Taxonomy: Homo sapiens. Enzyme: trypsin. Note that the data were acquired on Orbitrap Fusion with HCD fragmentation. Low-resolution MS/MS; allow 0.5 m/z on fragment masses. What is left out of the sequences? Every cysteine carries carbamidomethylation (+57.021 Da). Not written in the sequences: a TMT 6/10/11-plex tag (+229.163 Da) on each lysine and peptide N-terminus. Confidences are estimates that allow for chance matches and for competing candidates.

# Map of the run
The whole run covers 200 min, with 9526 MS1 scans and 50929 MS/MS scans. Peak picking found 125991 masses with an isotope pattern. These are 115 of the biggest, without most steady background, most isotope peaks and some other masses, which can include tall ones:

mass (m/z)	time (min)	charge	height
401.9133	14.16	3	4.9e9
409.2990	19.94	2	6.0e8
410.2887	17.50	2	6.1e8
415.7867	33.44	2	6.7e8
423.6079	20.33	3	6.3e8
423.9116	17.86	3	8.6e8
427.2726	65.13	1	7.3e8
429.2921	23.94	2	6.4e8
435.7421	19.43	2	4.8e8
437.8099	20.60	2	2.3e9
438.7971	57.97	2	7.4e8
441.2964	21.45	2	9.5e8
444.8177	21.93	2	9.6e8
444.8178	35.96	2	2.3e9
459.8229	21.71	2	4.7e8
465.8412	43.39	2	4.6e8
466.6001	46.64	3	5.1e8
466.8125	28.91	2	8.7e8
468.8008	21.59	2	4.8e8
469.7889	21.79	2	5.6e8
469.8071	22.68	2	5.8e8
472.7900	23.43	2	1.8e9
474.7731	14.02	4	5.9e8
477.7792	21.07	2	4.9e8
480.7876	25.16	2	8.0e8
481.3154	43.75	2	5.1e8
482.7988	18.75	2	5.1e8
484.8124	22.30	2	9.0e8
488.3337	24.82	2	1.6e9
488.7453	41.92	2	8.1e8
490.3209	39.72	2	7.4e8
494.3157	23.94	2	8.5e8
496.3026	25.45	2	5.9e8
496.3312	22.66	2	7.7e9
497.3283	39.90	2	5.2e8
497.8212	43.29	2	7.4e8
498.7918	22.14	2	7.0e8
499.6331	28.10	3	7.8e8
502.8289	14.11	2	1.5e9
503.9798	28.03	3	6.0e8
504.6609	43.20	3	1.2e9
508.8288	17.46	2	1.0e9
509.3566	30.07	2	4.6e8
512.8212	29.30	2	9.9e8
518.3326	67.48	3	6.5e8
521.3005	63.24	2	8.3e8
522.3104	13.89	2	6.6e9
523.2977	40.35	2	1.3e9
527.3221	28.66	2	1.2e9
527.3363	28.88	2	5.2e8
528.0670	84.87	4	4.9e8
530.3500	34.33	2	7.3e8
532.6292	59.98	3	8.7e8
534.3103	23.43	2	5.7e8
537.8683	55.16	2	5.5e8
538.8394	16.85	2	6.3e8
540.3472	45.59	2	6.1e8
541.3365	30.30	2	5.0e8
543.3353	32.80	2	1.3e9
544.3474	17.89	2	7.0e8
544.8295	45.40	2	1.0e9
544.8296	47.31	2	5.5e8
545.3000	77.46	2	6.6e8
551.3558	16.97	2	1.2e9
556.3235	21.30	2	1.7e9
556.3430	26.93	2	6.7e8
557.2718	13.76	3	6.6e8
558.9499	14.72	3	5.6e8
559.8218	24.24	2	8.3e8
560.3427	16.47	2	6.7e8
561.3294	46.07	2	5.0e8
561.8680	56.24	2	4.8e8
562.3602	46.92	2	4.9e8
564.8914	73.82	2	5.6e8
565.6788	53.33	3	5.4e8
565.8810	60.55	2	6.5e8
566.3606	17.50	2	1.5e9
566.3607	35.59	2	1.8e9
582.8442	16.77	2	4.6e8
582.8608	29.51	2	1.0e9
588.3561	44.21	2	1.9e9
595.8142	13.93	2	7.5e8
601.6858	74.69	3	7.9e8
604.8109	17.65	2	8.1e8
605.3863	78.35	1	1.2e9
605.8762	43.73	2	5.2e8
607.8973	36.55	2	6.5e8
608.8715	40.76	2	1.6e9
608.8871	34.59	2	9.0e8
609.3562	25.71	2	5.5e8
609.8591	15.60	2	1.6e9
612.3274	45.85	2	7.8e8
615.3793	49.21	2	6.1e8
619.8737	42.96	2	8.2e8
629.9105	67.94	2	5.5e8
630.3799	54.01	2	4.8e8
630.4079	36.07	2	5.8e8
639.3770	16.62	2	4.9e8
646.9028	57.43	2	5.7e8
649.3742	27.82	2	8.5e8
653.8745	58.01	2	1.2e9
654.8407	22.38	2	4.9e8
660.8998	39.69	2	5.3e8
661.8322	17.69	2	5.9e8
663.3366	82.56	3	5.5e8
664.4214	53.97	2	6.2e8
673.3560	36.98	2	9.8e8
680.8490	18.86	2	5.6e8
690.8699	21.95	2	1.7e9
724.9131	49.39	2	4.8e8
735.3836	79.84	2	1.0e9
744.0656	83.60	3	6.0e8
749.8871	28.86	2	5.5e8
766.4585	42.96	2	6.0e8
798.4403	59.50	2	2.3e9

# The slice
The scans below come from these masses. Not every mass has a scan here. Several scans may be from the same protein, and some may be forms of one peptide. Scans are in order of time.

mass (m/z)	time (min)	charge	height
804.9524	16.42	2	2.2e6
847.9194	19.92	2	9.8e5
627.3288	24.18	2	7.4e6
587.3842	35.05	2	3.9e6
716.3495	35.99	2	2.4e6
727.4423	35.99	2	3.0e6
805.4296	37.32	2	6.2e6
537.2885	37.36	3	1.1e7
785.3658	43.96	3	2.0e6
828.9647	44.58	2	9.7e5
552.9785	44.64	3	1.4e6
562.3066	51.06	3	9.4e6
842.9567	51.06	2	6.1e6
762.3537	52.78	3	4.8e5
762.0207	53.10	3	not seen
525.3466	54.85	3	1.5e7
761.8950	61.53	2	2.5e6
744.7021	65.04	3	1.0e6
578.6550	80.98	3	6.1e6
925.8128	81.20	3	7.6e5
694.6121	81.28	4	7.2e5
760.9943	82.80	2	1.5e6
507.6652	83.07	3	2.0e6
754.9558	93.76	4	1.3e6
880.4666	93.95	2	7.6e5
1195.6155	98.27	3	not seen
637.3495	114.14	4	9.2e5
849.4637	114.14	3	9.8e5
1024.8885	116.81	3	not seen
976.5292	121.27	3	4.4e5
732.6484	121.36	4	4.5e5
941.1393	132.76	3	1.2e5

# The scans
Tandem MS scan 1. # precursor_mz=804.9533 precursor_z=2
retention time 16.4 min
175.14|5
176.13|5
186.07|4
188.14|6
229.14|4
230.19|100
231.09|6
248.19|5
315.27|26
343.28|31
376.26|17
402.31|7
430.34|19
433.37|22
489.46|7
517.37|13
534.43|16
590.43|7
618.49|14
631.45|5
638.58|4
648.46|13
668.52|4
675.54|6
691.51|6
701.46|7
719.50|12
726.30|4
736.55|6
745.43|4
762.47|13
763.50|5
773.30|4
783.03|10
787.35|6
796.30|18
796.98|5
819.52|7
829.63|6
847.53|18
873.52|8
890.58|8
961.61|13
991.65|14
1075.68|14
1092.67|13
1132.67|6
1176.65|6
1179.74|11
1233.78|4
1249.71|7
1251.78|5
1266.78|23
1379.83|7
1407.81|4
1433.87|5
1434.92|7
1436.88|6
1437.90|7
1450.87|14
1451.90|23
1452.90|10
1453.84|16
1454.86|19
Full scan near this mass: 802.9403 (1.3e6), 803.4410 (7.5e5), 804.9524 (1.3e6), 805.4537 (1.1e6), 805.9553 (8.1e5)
Putative peptide: LSSTTQNNTGK
Estimated confidence: confident, 99%
Ion assignments: 315.27 (a1), 343.28 (b1), 376.26 (y1), 402.31 (a2), 430.34 (b2), 433.37 (y2), 489.46 (a3), 517.37 (b3), 534.43 (y3), 618.49 (b4), 631.45 (y4-NH3), 648.46 (y4), 691.51 (a5), 701.46 (b5-H2O), 719.50 (b5), 745.43 (y5-NH3), 762.47 (y5), 763.50 (y5 isotope), 796.30 (precursor-H2O++), 819.52 (a6), 829.63 (b6-H2O), 847.53 (b6), 873.52 (y6-NH3), 890.58 (y6), 961.61 (b7), 991.65 (y7), 1075.68 (b8), 1092.67 (y8), 1176.65 (b9), 1179.74 (y9), 1233.78 (b10), 1249.71 (y10-NH3), 1266.78 (y10)

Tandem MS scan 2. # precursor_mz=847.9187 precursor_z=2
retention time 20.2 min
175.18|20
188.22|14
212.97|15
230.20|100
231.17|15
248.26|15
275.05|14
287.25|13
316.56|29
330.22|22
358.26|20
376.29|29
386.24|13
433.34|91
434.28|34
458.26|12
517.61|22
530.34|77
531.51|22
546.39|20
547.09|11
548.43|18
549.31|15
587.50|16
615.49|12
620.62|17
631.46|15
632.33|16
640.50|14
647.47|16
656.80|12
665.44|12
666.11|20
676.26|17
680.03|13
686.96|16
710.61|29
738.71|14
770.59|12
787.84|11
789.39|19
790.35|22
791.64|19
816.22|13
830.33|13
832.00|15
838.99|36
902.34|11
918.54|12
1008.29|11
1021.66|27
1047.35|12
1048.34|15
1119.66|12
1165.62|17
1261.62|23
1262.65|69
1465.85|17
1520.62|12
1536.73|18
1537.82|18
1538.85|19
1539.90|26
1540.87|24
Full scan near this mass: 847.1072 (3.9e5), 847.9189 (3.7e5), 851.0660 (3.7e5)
Putative peptide: GAGDGSDEEVDGK with an M+1 precursor
Estimated confidence: fairly confident, 90%
Ion assignments: 287.25 (b1), 330.22 (a2), 358.26 (b2), 376.29 (y1), 433.34 (y2), 434.28 (y2 isotope), 530.34 (b4), 531.51 (b4 isotope), 548.43 (y3), 640.50 (y10++), 647.47 (y4), 789.39 (b7), 918.54 (b8), 1047.35 (b9), 1261.62 (b11 or y10-H2O), 1262.65 (y10-NH3)

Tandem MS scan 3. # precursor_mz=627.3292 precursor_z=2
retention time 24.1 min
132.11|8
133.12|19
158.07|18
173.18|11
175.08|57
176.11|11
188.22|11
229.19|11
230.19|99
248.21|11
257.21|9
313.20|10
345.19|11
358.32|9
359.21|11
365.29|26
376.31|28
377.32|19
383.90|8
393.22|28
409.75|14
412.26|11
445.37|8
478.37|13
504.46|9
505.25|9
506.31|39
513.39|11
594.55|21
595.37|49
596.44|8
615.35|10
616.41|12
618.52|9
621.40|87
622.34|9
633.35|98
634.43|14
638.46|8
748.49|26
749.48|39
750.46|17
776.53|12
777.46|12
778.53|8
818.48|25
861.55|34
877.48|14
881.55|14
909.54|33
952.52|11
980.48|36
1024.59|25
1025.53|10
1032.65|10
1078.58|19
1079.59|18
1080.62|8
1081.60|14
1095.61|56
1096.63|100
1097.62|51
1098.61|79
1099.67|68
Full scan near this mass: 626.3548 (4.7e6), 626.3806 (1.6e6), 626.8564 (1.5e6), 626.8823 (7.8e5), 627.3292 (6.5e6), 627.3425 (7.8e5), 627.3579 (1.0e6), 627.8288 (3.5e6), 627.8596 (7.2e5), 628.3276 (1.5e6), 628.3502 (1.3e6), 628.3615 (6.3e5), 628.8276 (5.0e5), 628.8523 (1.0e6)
Putative peptide: YIDQCAVR
Estimated confidence: confident, 99%
Ion assignments: 175.08 (y1), 257.21 (y2-NH3), 345.19 (y3), 365.29 (a1), 393.22 (b1), 478.37 (a2), 505.25 (y4), 506.31 (b2), 618.52 (precursor-H2O++), 621.40 (b3), 622.34 (b3 isotope), 633.35 (y5), 634.43 (y5 isotope), 748.49 (y6), 749.48 (b4), 750.46 (b4 isotope), 861.55 (y7), 909.54 (b5), 952.52 (a6), 980.48 (b6)

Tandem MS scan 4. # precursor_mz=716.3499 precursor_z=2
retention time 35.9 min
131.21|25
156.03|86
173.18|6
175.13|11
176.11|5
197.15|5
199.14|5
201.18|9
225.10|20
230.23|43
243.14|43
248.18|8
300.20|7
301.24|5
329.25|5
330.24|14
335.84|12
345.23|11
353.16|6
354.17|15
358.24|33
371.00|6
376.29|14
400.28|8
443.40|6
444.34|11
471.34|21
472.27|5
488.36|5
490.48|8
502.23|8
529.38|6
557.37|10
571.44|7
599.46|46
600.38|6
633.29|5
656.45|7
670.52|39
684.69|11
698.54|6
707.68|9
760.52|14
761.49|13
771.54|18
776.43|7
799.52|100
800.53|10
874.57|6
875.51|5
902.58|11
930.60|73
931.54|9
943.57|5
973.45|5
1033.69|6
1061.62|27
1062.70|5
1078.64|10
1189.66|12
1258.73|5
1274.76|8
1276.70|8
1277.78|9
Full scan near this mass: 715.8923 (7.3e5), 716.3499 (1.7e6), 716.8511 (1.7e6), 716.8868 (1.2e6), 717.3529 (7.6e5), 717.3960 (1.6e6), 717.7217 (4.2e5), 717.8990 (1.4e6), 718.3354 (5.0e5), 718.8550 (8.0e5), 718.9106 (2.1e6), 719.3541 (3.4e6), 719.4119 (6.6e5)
Putative peptide: QLQAEMMQSH
Estimated confidence: confident, 99%
Ion assignments: 156.03 (y1), 225.10 (y2-H2O), 243.14 (y2), 330.24 (a1), 353.16 (y3-H2O), 354.17 (y3-NH3), 358.24 (b1), 443.40 (a2), 471.34 (b2), 472.27 (b2 isotope), 502.23 (y4), 571.44 (a3), 599.46 (b3), 600.38 (b3 isotope), 633.29 (y5), 670.52 (b4), 707.68 (precursor-H2O++), 771.54 (a5), 799.52 (b5), 800.53 (b5 isotope), 902.58 (a6), 930.60 (b6), 931.54 (b6 isotope), 943.57 (y8-H2O), 1033.69 (a7), 1061.62 (b7), 1062.70 (b7 isotope), 1189.66 (b8), 1258.73 (b9-H2O), 1276.70 (b9)

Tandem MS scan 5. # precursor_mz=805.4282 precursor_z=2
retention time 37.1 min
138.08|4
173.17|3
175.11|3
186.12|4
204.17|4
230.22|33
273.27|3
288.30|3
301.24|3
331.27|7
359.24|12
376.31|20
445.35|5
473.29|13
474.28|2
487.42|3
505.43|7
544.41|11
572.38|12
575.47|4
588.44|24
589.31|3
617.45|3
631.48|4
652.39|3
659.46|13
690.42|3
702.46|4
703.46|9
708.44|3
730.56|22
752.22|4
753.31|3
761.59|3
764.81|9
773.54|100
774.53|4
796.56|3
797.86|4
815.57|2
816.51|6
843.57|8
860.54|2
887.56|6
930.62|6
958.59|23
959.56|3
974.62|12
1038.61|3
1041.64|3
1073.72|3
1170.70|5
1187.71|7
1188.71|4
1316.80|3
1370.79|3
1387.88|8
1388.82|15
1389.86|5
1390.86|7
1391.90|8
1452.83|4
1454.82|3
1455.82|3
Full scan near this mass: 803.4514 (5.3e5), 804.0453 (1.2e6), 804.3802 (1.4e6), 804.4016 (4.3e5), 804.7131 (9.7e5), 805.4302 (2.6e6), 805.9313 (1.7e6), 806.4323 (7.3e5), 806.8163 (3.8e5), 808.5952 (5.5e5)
Putative peptide: ENVSALDM(+15.99)EK
Estimated confidence: confident, 99%
Ion assignments: 331.27 (a1), 359.24 (b1), 376.31 (y1), 445.35 (a2), 473.29 (b2), 474.28 (b2 isotope), 487.42 (y2-H2O), 505.43 (y2), 544.41 (a3), 572.38 (b3), 631.48 (a4), 652.39 (y3), 659.46 (b4), 702.46 (a5), 730.56 (b5), 796.56 (precursor-H2O++), 815.57 (a6), 843.57 (b6), 930.62 (a7), 958.59 (b7), 959.56 (b7 isotope), 1038.61 (y7)

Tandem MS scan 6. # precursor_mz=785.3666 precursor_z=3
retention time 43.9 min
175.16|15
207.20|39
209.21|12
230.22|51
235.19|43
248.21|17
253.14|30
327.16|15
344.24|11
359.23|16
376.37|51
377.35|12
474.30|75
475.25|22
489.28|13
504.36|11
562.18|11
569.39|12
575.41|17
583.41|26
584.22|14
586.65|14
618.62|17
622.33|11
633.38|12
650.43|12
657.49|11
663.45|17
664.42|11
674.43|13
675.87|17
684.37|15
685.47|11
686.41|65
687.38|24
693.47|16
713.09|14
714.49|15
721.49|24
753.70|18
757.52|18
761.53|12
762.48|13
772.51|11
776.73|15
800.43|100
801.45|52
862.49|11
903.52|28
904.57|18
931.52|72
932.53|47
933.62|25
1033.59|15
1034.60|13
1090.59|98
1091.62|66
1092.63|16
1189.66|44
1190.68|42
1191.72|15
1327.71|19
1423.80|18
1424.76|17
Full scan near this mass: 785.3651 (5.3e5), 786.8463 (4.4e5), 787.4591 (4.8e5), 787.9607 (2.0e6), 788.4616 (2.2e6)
Putative peptide: EDPDNMPHVGGNTWAGGTGGR
Estimated confidence: confident, 99%
Ion assignments: 175.16 (y1), 359.23 (b1), 474.30 (b2), 475.25 (b2 isotope), 504.36 (y6), 575.41 (y7), 583.41 (b8++), 686.41 (b4), 687.38 (b4 isotope), 761.53 (y8), 800.43 (b5), 801.45 (b5 isotope), 862.49 (y9), 903.52 (a6), 931.52 (b6), 932.53 (b6 isotope), 1033.59 (y11 or b18++), 1090.59 (y12 or b20++), 1189.66 (y13), 1423.80 (y15), 1424.76 (y15 isotope)

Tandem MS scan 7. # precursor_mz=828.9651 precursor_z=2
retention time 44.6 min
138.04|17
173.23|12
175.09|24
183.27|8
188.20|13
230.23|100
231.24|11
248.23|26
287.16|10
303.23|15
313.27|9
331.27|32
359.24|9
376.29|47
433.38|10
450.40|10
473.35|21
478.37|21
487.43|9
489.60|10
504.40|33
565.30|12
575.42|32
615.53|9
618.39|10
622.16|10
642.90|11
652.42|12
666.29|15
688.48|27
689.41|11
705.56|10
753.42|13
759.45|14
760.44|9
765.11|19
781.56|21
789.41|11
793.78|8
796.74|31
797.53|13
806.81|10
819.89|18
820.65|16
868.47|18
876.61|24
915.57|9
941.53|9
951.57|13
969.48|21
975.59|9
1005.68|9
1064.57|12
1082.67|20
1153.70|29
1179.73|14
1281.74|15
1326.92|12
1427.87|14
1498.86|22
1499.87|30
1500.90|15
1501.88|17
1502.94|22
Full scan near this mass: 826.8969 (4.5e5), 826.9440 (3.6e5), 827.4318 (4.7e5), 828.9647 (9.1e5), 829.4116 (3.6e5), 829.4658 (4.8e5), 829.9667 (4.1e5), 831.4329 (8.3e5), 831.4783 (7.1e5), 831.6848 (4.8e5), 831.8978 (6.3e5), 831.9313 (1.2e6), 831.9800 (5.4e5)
Putative peptide: TFSSESTLAQK
Estimated confidence: confident, 99%
Ion assignments: 303.23 (a1), 331.27 (b1), 376.29 (y1), 450.40 (a2), 478.37 (b2), 487.43 (y2-NH3), 504.40 (y2), 565.30 (b3), 575.42 (y3), 652.42 (b4), 688.48 (y4), 689.41 (y4 isotope), 753.42 (a5), 781.56 (b5), 789.41 (y5), 819.89 (precursor-H2O++), 868.47 (b6), 876.61 (y6), 941.53 (a7), 951.57 (b7-H2O), 969.48 (b7), 1005.68 (y7), 1064.57 (b8-H2O), 1082.67 (b8), 1153.70 (b9), 1179.73 (y9), 1281.74 (b10)

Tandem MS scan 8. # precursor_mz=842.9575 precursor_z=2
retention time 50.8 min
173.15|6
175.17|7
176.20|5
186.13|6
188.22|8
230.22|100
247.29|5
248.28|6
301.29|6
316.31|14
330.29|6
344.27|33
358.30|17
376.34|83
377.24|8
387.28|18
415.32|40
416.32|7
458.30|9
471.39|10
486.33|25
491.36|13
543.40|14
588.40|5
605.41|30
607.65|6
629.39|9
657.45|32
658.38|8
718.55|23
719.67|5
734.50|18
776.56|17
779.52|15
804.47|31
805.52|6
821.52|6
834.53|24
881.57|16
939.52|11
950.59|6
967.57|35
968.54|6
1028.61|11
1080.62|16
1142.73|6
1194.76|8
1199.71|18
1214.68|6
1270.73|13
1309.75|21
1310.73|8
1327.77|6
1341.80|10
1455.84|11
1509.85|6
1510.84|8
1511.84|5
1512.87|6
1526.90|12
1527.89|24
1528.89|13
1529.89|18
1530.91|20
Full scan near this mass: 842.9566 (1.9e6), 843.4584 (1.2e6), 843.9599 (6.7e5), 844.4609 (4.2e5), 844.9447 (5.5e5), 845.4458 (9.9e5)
Putative peptide: NAAGNFYINDK
Estimated confidence: confident, 99%
Ion assignments: 316.31 (a1), 344.27 (b1), 358.30 (y1-H2O), 376.34 (y1), 377.24 (y1 isotope), 387.28 (a2), 415.32 (b2), 416.32 (b2 isotope), 458.30 (a3), 486.33 (b3), 491.36 (y2), 543.40 (b4), 588.40 (y3-NH3), 605.41 (y3), 629.39 (a5), 657.45 (b5), 658.38 (b5 isotope), 718.55 (y4), 719.67 (y4 isotope), 804.47 (b6), 805.52 (b6 isotope), 881.57 (y5), 939.52 (a7), 950.59 (b7-NH3), 967.57 (b7), 968.54 (b7 isotope), 1028.61 (y6), 1080.62 (b8), 1142.73 (y7), 1194.76 (b9), 1199.71 (y8), 1270.73 (y9), 1309.75 (b10), 1310.73 (b10 isotope), 1341.80 (y10)

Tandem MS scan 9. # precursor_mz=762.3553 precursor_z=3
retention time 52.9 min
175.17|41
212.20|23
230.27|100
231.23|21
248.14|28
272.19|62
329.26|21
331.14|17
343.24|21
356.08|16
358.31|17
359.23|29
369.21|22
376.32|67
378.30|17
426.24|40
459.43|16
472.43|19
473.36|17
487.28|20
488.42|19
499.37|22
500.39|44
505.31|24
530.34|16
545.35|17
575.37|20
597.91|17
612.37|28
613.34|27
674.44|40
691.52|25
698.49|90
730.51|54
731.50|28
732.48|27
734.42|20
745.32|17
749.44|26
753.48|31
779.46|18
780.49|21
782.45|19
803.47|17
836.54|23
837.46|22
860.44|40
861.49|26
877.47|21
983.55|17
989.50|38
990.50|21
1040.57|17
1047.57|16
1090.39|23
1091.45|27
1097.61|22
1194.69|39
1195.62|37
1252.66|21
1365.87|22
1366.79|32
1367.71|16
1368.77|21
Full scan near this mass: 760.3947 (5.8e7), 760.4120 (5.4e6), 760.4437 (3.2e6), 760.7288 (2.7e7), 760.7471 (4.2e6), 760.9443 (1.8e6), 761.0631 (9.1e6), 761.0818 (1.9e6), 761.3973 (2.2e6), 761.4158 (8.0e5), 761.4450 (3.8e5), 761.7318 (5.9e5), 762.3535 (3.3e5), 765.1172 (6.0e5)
Putative peptide: EEGEGEETPNFSHWGPPR with an M+1 precursor
Estimated confidence: confident, 99%
Ion assignments: 175.17 (y1), 272.19 (y2), 359.23 (b1), 369.21 (y3), 426.24 (y4), 545.35 (b3), 597.91 (y10++), 612.37 (y5), 674.44 (b4), 749.44 (y6), 836.54 (y7), 860.44 (b6), 861.49 (b6 isotope), 983.55 (y8), 989.50 (b7), 990.50 (b7 isotope), 1090.39 (b8), 1097.61 (y9), 1194.69 (y10)

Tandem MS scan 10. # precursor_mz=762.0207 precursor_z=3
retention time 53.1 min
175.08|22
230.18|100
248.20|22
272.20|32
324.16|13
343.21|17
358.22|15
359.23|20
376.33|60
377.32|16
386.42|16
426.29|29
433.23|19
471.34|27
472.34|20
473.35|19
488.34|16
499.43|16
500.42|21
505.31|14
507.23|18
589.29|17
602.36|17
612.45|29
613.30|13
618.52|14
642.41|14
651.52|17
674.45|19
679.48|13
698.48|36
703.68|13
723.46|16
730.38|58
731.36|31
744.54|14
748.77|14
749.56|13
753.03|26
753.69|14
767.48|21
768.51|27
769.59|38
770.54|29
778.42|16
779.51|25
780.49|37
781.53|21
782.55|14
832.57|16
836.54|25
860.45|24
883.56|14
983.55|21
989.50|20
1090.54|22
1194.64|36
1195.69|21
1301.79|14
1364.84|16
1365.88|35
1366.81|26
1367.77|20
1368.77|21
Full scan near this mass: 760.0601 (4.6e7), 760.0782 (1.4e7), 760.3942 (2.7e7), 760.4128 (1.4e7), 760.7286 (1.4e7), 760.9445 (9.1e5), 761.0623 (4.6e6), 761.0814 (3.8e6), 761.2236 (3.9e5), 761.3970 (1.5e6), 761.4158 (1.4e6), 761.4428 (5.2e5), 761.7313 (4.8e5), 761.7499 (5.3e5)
Putative peptide: EEGEGEETPNFSHWGPPR
Estimated confidence: confident, 99%
Ion assignments: 175.08 (y1), 272.20 (y2), 359.23 (b1), 426.29 (y4), 488.34 (b2), 612.45 (y5), 613.30 (y5 isotope), 651.52 (b10++), 674.45 (b4), 768.51 (b12++ or y13-H2O++), 836.54 (y7), 860.45 (b6), 983.55 (y8), 989.50 (b7), 1090.54 (b8), 1194.64 (y10), 1195.69 (y10 isotope)

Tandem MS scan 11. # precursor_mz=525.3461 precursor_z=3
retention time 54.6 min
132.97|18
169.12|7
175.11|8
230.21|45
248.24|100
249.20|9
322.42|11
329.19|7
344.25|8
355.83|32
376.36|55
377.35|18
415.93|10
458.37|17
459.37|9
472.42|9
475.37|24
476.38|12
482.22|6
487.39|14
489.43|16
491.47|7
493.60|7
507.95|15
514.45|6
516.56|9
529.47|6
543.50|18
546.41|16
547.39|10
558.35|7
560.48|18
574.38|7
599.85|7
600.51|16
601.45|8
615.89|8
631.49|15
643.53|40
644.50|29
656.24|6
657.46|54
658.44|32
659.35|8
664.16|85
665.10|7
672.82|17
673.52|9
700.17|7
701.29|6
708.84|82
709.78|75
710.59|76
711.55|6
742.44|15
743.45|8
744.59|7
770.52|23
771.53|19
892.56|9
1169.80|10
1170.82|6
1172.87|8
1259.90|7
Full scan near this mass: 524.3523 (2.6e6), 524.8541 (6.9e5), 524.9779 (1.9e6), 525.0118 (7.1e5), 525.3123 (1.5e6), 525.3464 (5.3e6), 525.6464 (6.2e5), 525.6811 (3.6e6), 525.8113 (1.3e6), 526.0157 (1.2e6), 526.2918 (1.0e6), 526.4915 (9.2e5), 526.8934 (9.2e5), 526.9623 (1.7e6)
Putative peptide: DALQKALK
Estimated confidence: fairly confident, 90%
Ion assignments: 329.19 (b4++), 376.36 (y1), 377.35 (y1 isotope), 472.42 (y2-NH3), 489.43 (y2), 507.95 (b5++), 514.45 (y5-H2O++), 529.47 (b3), 543.50 (b6++ or y3-NH3), 560.48 (y3), 599.85 (b7++), 615.89 (y7++), 657.46 (b4)

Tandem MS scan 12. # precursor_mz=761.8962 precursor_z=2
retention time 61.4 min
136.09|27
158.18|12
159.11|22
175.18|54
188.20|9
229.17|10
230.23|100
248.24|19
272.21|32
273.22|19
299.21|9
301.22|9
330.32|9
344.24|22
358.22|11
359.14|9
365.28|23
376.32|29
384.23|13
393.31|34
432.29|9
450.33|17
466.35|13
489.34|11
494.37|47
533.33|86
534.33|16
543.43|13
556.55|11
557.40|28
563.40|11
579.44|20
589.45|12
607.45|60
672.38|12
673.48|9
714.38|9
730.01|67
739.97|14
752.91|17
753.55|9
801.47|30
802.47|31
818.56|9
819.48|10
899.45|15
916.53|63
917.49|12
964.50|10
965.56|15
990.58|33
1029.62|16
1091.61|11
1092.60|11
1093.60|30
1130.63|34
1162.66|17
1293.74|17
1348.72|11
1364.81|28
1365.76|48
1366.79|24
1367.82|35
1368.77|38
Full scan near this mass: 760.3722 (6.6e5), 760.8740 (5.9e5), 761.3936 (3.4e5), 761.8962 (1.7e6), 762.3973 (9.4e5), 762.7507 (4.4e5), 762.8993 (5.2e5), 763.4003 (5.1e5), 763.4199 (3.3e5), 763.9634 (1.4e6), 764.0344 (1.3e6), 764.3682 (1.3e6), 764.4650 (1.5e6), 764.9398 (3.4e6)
Putative peptide: YTLPNGDTAWR
Estimated confidence: confident, 99%
Ion assignments: 136.09 (Imm-Y), 158.18 (y1-NH3), 159.11 (Imm-W), 175.18 (y1), 344.24 (y2-NH3 or y6-H2O++), 365.28 (a1), 393.31 (b1), 432.29 (y3), 466.35 (a2), 494.37 (b2), 533.33 (y4), 534.33 (y4 isotope), 579.44 (a3), 589.45 (b3-H2O), 607.45 (b3), 752.91 (precursor-H2O++), 801.47 (b5-NH3 or y7-H2O), 818.56 (b5), 819.48 (y7), 899.45 (y8-NH3), 916.53 (y8), 917.49 (y8 isotope), 990.58 (b7), 1029.62 (y9), 1091.61 (b8), 1130.63 (y10), 1162.66 (b9), 1348.72 (b10)

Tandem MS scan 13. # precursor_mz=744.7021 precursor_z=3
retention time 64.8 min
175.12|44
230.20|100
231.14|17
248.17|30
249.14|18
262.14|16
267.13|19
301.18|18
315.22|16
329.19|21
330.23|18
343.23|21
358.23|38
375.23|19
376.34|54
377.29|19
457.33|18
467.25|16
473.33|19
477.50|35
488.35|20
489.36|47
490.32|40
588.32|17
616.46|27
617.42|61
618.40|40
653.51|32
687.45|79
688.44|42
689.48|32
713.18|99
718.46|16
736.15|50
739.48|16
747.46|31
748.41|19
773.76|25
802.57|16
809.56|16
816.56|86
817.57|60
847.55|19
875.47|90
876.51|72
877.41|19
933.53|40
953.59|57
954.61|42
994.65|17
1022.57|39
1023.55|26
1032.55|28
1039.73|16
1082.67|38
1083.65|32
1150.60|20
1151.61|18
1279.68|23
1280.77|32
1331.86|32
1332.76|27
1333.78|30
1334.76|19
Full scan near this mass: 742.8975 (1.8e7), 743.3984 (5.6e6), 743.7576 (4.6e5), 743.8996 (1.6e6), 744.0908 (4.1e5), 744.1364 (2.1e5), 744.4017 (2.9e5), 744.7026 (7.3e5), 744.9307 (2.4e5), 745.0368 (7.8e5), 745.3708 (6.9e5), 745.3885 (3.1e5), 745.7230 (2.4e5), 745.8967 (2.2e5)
Putative peptide: QMQEEFQEHEAQLLSR
Estimated confidence: confident, 99%
Ion assignments: 175.12 (y1), 262.14 (y2), 358.23 (b1), 375.23 (y3), 477.50 (y8++), 488.35 (y4), 489.36 (b2), 616.46 (y5), 617.42 (b3), 687.45 (y6), 688.44 (y6 isotope), 718.46 (a4), 773.76 (b10++), 816.56 (y7), 875.47 (b5), 953.59 (y8), 954.61 (y8 isotope), 1022.57 (b6), 1023.55 (b6 isotope), 1082.67 (y9), 1083.65 (y9 isotope), 1150.60 (b7), 1151.61 (b7 isotope), 1279.68 (b8)

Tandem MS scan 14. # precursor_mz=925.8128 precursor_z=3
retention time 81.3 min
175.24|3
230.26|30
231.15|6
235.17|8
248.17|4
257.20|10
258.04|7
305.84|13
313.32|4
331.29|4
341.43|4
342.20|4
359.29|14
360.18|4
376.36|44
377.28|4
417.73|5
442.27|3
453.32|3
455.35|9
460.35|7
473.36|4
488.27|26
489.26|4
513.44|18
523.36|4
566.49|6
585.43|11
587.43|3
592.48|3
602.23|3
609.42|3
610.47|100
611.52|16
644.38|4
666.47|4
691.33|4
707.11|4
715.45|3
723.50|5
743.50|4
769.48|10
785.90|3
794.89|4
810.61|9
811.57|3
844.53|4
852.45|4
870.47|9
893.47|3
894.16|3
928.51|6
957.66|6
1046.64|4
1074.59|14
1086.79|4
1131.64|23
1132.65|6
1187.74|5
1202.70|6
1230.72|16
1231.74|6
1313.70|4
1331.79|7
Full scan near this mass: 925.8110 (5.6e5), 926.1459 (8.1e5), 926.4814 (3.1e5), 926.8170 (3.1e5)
Putative peptide: EEPPSTGFGVTQETEFSIPHK
Estimated confidence: confident, 99%
Ion assignments: 257.20 (y2++), 305.84 (y3++), 331.29 (a1), 359.29 (b1), 360.18 (b1 isotope), 376.36 (y1), 377.28 (y1 isotope), 460.35 (a2), 488.27 (b2), 489.26 (b2 isotope), 513.44 (y2), 585.43 (b3), 592.48 (y3-H2O), 610.47 (y3), 611.52 (y3 isotope), 666.47 (b11++), 769.48 (b5), 810.61 (y5), 811.57 (y5 isotope), 852.45 (b6-H2O), 870.47 (b6), 957.66 (y6), 1046.64 (a8), 1074.59 (b8), 1086.79 (y7), 1131.64 (b9), 1132.65 (b9 isotope), 1187.74 (y8), 1230.72 (b10), 1231.74 (b10 isotope), 1313.70 (b11-H2O), 1331.79 (b11)

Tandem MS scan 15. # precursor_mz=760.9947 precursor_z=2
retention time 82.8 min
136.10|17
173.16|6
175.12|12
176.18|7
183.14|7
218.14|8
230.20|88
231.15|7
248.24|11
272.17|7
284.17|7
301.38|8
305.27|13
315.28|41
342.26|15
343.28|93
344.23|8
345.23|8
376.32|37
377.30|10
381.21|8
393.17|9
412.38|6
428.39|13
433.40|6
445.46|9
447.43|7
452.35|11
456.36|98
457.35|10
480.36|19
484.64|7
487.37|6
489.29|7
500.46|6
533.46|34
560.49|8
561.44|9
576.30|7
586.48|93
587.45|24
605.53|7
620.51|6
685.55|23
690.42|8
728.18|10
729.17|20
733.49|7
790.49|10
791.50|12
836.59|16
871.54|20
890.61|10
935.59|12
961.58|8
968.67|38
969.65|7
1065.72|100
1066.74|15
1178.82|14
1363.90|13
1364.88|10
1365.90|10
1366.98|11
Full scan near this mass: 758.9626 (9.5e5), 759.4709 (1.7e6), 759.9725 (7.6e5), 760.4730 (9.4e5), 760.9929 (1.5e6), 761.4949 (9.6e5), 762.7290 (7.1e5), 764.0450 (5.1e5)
Putative peptide: ILPPGEVPLK
Estimated confidence: confident, 99%
Ion assignments: 315.28 (a1), 343.28 (b1), 376.32 (y1), 377.30 (y1 isotope), 428.39 (a2), 456.36 (b2), 457.35 (b2 isotope), 489.29 (y2), 533.46 (y8++), 586.48 (y3), 587.45 (y3 isotope), 685.55 (y4), 836.59 (b6), 871.54 (y6), 935.59 (b7), 968.67 (y7), 969.65 (y7 isotope), 1065.72 (y8), 1066.74 (y8 isotope), 1178.82 (y9)

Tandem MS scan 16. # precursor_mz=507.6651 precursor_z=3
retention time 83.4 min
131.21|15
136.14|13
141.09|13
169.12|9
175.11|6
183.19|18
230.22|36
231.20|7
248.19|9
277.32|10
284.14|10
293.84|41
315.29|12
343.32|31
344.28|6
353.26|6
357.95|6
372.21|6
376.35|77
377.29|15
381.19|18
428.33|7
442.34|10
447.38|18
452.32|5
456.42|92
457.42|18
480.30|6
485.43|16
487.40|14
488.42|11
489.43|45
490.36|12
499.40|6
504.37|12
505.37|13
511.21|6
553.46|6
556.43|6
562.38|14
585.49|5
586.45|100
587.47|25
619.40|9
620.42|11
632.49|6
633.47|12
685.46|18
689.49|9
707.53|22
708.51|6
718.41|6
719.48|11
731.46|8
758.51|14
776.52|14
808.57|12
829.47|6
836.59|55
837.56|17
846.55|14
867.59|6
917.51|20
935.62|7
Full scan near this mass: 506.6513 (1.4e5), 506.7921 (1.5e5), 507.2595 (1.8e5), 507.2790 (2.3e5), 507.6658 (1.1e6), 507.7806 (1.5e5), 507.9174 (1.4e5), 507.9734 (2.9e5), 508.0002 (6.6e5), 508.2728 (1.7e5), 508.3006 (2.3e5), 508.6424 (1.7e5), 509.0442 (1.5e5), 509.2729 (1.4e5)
Same neutral mass as scan 15, in a different charge state. The peaks in common include that scan's b1, b2, b6, b7, y1, y2, y3 and y4.
Putative peptide: ILPPGEVPLK
Estimated confidence: confident, 99%
Ion assignments: 293.84 (y3++), 315.29 (a1), 343.32 (b1), 376.35 (y1), 377.29 (y1 isotope), 456.42 (b2), 457.42 (b2 isotope), 489.43 (y2), 490.36 (y2 isotope), 553.46 (b3), 586.45 (y3), 587.47 (y3 isotope), 632.49 (b4-H2O), 685.46 (y4), 689.49 (b5-H2O), 707.53 (b5), 708.51 (b5 isotope), 836.59 (b6), 837.56 (b6 isotope), 935.62 (b7)

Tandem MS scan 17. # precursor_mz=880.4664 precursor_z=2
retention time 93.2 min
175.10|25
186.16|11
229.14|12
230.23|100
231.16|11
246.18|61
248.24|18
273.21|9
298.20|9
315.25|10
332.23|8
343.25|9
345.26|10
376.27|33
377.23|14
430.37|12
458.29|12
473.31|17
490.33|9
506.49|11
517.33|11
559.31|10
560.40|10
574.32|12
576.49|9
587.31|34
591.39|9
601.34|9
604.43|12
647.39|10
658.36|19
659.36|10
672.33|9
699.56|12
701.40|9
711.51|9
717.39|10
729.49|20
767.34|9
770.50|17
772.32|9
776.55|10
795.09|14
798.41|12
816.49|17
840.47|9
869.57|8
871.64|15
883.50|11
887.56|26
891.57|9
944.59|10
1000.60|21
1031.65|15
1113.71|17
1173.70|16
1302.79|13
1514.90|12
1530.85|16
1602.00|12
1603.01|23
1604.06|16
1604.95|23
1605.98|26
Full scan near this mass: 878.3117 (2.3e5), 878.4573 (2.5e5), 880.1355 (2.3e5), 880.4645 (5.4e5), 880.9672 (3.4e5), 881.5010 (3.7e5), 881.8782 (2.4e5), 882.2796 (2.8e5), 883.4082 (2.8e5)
Putative peptide: PMEAASAILSQADAR
Estimated confidence: confident, 99%
Ion assignments: 175.10 (y1), 246.18 (y2), 343.25 (y3-H2O), 430.37 (a2), 458.29 (b2), 559.31 (a3), 560.40 (y5), 587.31 (b3), 647.39 (y6), 658.36 (b4), 659.36 (b4 isotope), 701.40 (a5), 711.51 (b5-H2O), 717.39 (y14++), 729.49 (b5), 798.41 (b6-H2O), 816.49 (b6), 869.57 (b7-H2O), 871.64 (precursor-H2O++), 887.56 (b7), 944.59 (y9), 1000.60 (b8), 1031.65 (y10), 1113.71 (b9), 1173.70 (y12), 1302.79 (y13), 1514.90 (b13)

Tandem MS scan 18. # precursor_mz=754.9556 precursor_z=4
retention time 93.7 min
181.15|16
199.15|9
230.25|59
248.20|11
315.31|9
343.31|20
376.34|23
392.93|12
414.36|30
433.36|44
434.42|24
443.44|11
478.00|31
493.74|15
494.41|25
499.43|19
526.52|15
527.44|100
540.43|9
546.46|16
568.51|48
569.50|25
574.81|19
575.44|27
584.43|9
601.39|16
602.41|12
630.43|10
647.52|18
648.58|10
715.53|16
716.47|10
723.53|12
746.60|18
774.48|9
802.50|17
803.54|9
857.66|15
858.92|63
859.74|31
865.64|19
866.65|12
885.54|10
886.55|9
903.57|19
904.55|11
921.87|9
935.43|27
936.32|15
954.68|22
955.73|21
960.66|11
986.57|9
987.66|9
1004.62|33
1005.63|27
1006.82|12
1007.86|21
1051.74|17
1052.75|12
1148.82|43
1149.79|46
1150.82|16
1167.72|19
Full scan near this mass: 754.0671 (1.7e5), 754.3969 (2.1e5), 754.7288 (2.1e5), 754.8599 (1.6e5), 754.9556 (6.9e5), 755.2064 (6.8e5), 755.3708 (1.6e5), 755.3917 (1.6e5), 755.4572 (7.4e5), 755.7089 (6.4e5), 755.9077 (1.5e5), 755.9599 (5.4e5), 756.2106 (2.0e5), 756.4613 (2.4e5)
Putative peptide: IGSNNSTTPTVPLKPPPPLTLGK
Estimated confidence: confident, 99%
Ion assignments: 315.31 (a1), 343.31 (b1), 376.34 (y1), 433.36 (y2), 478.00 (y7++), 526.52 (y8++), 546.46 (y3), 601.39 (b4), 630.43 (y4-NH3), 647.52 (y4), 648.58 (y4 isotope), 715.53 (b5), 716.47 (b5 isotope), 774.48 (a6), 802.50 (b6), 803.54 (b6 isotope), 857.66 (y6), 858.92 (y12++), 885.54 (b7-H2O), 903.57 (b7), 904.55 (b7 isotope), 935.43 (b14++), 954.68 (y7), 986.57 (b8-H2O), 1004.62 (b8), 1005.63 (b8 isotope), 1051.74 (y8), 1052.75 (y8 isotope), 1148.82 (y9)

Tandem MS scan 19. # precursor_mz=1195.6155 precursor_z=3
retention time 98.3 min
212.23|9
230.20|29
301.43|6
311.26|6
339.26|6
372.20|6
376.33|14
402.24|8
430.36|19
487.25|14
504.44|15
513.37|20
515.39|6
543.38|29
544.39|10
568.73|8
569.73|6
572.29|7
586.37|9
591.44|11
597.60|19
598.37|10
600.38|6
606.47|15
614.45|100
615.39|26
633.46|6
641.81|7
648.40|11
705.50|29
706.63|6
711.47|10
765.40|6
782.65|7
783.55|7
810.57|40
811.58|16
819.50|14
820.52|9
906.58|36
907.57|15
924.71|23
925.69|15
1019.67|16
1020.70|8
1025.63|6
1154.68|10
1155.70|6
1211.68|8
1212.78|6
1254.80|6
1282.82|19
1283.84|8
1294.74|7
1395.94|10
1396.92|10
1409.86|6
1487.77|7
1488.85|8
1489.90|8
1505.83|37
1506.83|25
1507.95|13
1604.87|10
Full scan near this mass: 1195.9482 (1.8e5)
Putative peptide: AELAPVNTEGALLDNGSVVPNCDISNGGSQK
Estimated confidence: confident, 99%
Ion assignments: 301.43 (b1), 376.33 (y1), 402.24 (a2), 430.36 (b2), 504.44 (y2), 513.37 (b8++), 515.39 (a3), 543.38 (b3), 544.39 (b3 isotope), 586.37 (a4), 591.44 (y3), 606.47 (b10++), 614.45 (b4), 615.39 (b4 isotope), 648.40 (y4), 705.50 (y5), 706.63 (y5 isotope), 711.47 (b5), 782.65 (a6), 810.57 (b6), 811.58 (b6 isotope), 819.50 (y6), 820.52 (y6 isotope), 906.58 (y7), 924.71 (y16++ or b7), 1019.67 (y8), 1020.70 (y8 isotope), 1025.63 (b8), 1154.68 (b9), 1155.70 (b9 isotope), 1211.68 (b10), 1212.78 (b10 isotope), 1254.80 (a11), 1282.82 (b11), 1294.74 (y10), 1395.94 (b12), 1396.92 (b12 isotope), 1487.77 (y12-H2O), 1505.83 (y12), 1506.83 (y12 isotope), 1604.87 (y13)

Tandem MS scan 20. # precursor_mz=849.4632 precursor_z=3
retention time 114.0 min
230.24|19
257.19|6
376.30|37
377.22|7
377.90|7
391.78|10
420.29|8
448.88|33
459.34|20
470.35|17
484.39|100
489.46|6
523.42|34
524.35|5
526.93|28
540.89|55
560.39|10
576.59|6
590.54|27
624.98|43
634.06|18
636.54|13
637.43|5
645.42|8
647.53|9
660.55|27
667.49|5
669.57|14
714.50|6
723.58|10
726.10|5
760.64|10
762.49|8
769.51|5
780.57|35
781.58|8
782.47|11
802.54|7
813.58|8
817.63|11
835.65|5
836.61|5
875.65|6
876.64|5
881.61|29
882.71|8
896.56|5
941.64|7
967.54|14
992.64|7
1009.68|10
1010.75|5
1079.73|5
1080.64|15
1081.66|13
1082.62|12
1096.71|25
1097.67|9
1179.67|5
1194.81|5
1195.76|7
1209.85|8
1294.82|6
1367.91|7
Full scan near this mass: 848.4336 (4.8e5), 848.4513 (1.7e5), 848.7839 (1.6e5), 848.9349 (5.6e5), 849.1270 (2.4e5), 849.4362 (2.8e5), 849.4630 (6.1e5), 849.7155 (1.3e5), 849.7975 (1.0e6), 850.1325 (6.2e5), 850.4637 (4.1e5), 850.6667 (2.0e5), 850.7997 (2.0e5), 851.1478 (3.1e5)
Putative peptide: NDWHGGAIVSALSQTGSLFK
Estimated confidence: confident, 99%
Ion assignments: 230.24 (b2++), 376.30 (y1), 377.22 (y1 isotope), 391.78 (b4++), 420.29 (b5++), 448.88 (b6++), 459.34 (b2), 484.39 (b7++), 523.42 (y2), 524.35 (y2 isotope), 540.89 (b8++), 590.54 (b9++), 624.98 (b10-H2O++), 634.06 (b10++), 636.54 (y3), 637.43 (y3 isotope), 645.42 (b3), 660.55 (b11-H2O++), 669.57 (b11++), 723.58 (y4), 726.10 (b12++), 760.64 (b13-H2O++), 762.49 (y5-H2O), 769.51 (b13++), 780.57 (y5), 781.58 (y5 isotope), 782.47 (b4), 881.61 (y6), 882.71 (y6 isotope), 896.56 (b6), 967.54 (b7), 992.64 (y7-NH3), 1009.68 (y7), 1010.75 (y7 isotope), 1079.73 (y8-NH3), 1080.64 (b8), 1081.66 (b8 isotope), 1096.71 (y8), 1097.67 (y8 isotope), 1179.67 (b9), 1209.85 (y9), 1367.91 (y11)

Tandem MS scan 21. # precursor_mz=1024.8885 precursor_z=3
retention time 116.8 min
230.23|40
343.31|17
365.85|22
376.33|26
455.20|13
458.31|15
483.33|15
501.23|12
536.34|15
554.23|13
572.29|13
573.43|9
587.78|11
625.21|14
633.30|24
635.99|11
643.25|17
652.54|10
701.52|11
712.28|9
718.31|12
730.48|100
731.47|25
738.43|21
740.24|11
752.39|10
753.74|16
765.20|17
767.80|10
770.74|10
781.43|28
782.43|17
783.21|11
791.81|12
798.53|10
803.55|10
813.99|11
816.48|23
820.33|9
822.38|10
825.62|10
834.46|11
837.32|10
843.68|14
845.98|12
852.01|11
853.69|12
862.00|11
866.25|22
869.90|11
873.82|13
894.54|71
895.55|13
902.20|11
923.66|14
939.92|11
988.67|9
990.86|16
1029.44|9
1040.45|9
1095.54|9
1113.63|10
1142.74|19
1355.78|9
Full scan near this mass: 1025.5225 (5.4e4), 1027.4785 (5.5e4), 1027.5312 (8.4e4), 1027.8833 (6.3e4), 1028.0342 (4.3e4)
Putative peptide: LDGHELPPPIAFDVEAPTTLPPCK
Estimated confidence: confident, 99%
Ion assignments: 343.31 (b1), 365.85 (y4++), 376.33 (y1), 458.31 (b2), 536.34 (y2), 633.30 (y3), 652.54 (b4), 730.48 (y4), 731.47 (y4 isotope), 781.43 (b5), 782.43 (b5 isotope), 816.48 (b13++), 843.68 (y5 or y13-H2O++), 866.25 (b14++), 894.54 (b6), 895.55 (b6 isotope), 1142.74 (y8)

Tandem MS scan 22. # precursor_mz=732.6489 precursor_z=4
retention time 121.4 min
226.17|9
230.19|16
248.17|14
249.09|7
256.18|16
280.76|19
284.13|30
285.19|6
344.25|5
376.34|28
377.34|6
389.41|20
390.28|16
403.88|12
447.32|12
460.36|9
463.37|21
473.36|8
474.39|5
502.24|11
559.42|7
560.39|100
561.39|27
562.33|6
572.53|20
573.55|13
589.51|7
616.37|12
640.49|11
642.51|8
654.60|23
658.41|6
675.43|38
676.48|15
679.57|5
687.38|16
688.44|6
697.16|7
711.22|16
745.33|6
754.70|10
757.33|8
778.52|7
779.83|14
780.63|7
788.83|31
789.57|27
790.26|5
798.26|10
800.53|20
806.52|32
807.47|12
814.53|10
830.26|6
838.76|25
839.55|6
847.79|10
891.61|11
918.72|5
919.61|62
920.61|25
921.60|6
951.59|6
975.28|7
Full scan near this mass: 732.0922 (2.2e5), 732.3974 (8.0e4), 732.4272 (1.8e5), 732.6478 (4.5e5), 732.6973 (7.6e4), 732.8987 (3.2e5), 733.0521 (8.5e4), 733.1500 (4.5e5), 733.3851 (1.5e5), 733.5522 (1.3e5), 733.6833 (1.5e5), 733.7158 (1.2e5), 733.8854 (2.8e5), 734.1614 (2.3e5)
Putative peptide: DINPHIPQYISSVPWYIDPSK
Estimated confidence: confident, 99%
Ion assignments: 280.76 (y3++), 376.34 (y1), 377.34 (y1 isotope), 403.88 (b5++), 460.36 (b6++), 463.37 (y2), 560.39 (y3), 561.39 (y3 isotope), 572.53 (b3), 654.60 (b9++), 658.41 (y4-NH3), 675.43 (y4), 676.48 (y4 isotope), 711.22 (y10++ or b10++), 754.70 (y11++ or b11++), 778.52 (a5), 798.26 (b12++), 806.52 (b5), 807.47 (b5 isotope), 838.76 (b13-H2O++), 847.79 (b13++), 891.61 (a6), 919.61 (b6), 920.61 (b6 isotope), 951.59 (y6)

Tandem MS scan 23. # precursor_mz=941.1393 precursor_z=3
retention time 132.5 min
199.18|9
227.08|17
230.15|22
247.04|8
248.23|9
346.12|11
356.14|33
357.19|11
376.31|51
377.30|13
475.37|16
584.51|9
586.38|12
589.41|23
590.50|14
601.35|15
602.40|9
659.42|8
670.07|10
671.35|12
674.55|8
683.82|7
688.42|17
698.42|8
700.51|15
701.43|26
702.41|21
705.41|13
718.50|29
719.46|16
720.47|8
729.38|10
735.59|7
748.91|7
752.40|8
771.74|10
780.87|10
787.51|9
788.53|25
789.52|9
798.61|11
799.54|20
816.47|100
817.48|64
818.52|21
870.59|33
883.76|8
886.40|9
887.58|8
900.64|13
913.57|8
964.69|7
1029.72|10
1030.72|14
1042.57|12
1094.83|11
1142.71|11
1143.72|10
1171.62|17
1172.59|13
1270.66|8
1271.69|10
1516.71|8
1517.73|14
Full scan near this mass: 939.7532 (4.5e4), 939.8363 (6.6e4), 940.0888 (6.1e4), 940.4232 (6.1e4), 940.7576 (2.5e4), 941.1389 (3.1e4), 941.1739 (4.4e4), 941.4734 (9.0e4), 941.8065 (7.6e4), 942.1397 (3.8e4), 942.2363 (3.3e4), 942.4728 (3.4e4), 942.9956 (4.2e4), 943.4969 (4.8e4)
Putative peptide: QQDSQPEEVMDVLEM(+15.99)VENVK
Estimated confidence: fairly confident, 90%
Alternatives: QQDSQPEEVM(+15.99)DVLEMVENVK, doubtful, 10%
Too few site-determining ions to place the modification firmly.
Ion assignments under the best match: 376.31 (y1), 377.30 (y1 isotope), 475.37 (y2), 589.41 (y3), 601.35 (b3), 671.35 (b4-NH3), 688.42 (b4), 700.51 (y4-H2O), 701.43 (b10++ or y4-NH3), 718.50 (y4), 719.46 (y4 isotope), 799.54 (y5-H2O or b12-H2O++), 816.47 (b5), 913.57 (b6), 964.69 (y6), 1042.57 (b7), 1171.62 (b8), 1172.59 (b8 isotope), 1270.66 (b9), 1516.71 (b11)

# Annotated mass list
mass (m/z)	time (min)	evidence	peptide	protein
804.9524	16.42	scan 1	LSSTTQNNTGK	INTS12
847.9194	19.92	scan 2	GAGDGSDEEVDGK with an M+1 precursor	MYH9
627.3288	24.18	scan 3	YIDQCAVR	VWA8
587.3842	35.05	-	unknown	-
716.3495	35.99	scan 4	QLQAEMMQSH	VWA8
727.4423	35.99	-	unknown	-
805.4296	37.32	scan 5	ENVSALDM(+15.99)EK	PNN
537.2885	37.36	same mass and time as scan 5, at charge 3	ENVSALDM(+15.99)EK	PNN
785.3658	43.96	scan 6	EDPDNMPHVGGNTWAGGTGGR	VWA8
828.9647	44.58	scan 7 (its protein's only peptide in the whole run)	TFSSESTLAQK	BRWD1 (rests on one peptide)
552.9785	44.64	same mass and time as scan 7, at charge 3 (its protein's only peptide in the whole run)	TFSSESTLAQK	BRWD1 (rests on one peptide)
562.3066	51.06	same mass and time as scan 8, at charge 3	NAAGNFYINDK	ALDH4A1
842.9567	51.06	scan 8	NAAGNFYINDK	ALDH4A1
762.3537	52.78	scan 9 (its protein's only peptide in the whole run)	EEGEGEETPNFSHWGPPR with an M+1 precursor	PATJ (rests on one peptide)
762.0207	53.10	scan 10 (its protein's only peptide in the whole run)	EEGEGEETPNFSHWGPPR	PATJ (rests on one peptide)
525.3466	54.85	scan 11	DALQKALK	ALDH4A1
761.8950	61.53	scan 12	YTLPNGDTAWR	VWA8
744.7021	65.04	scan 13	QMQEEFQEHEAQLLSR	MUL1
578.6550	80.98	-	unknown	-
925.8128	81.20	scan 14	EEPPSTGFGVTQETEFSIPHK	VWA8
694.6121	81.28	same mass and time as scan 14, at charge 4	EEPPSTGFGVTQETEFSIPHK	VWA8
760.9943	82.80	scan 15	ILPPGEVPLK	VWA8
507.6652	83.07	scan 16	ILPPGEVPLK	VWA8
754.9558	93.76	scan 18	IGSNNSTTPTVPLKPPPPLTLGK	INTS12
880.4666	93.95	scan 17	PMEAASAILSQADAR	GNL3
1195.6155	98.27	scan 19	AELAPVNTEGALLDNGSVVPNCDISNGGSQK	ZCCHC8
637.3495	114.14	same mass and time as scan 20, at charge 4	NDWHGGAIVSALSQTGSLFK	DAP3
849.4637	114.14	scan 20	NDWHGGAIVSALSQTGSLFK	DAP3
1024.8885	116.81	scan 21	LDGHELPPPIAFDVEAPTTLPPCK	NXF1
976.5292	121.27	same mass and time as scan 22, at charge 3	DINPHIPQYISSVPWYIDPSK	SLU7
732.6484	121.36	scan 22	DINPHIPQYISSVPWYIDPSK	SLU7
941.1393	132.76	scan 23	QQDSQPEEVMDVLEM(+15.99)VENVK (site uncertain)	PNN

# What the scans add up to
- Scans 1 and 18: 2 peptides of Integrator complex subunit 12 (INTS12, Q96CB8). These scans cover residues 310-320 and 348-370 of its 462 residues.
- Scans 3, 4, 6, 12, 14, 15 and 16: 6 peptides of von Willebrand factor A domain-containing protein 8 (VWA8, A3KMH1). These scans cover residues 158-165, 429-438, 487-497, 1314-1334, 1428-1437 and 1556-1576 of its 1905 residues.
- Scans 5 and 23: 2 peptides of Pinin (PNN, Q9H307). These scans cover residues 378-397 and 447-456 of its 717 residues.
- Scans 8 and 11: 2 peptides of Delta-1-pyrroline-5-carboxylate dehydrogenase, mitochondrial (ALDH4A1, P30038). These scans cover residues 48-55 and 499-509 of its 563 residues.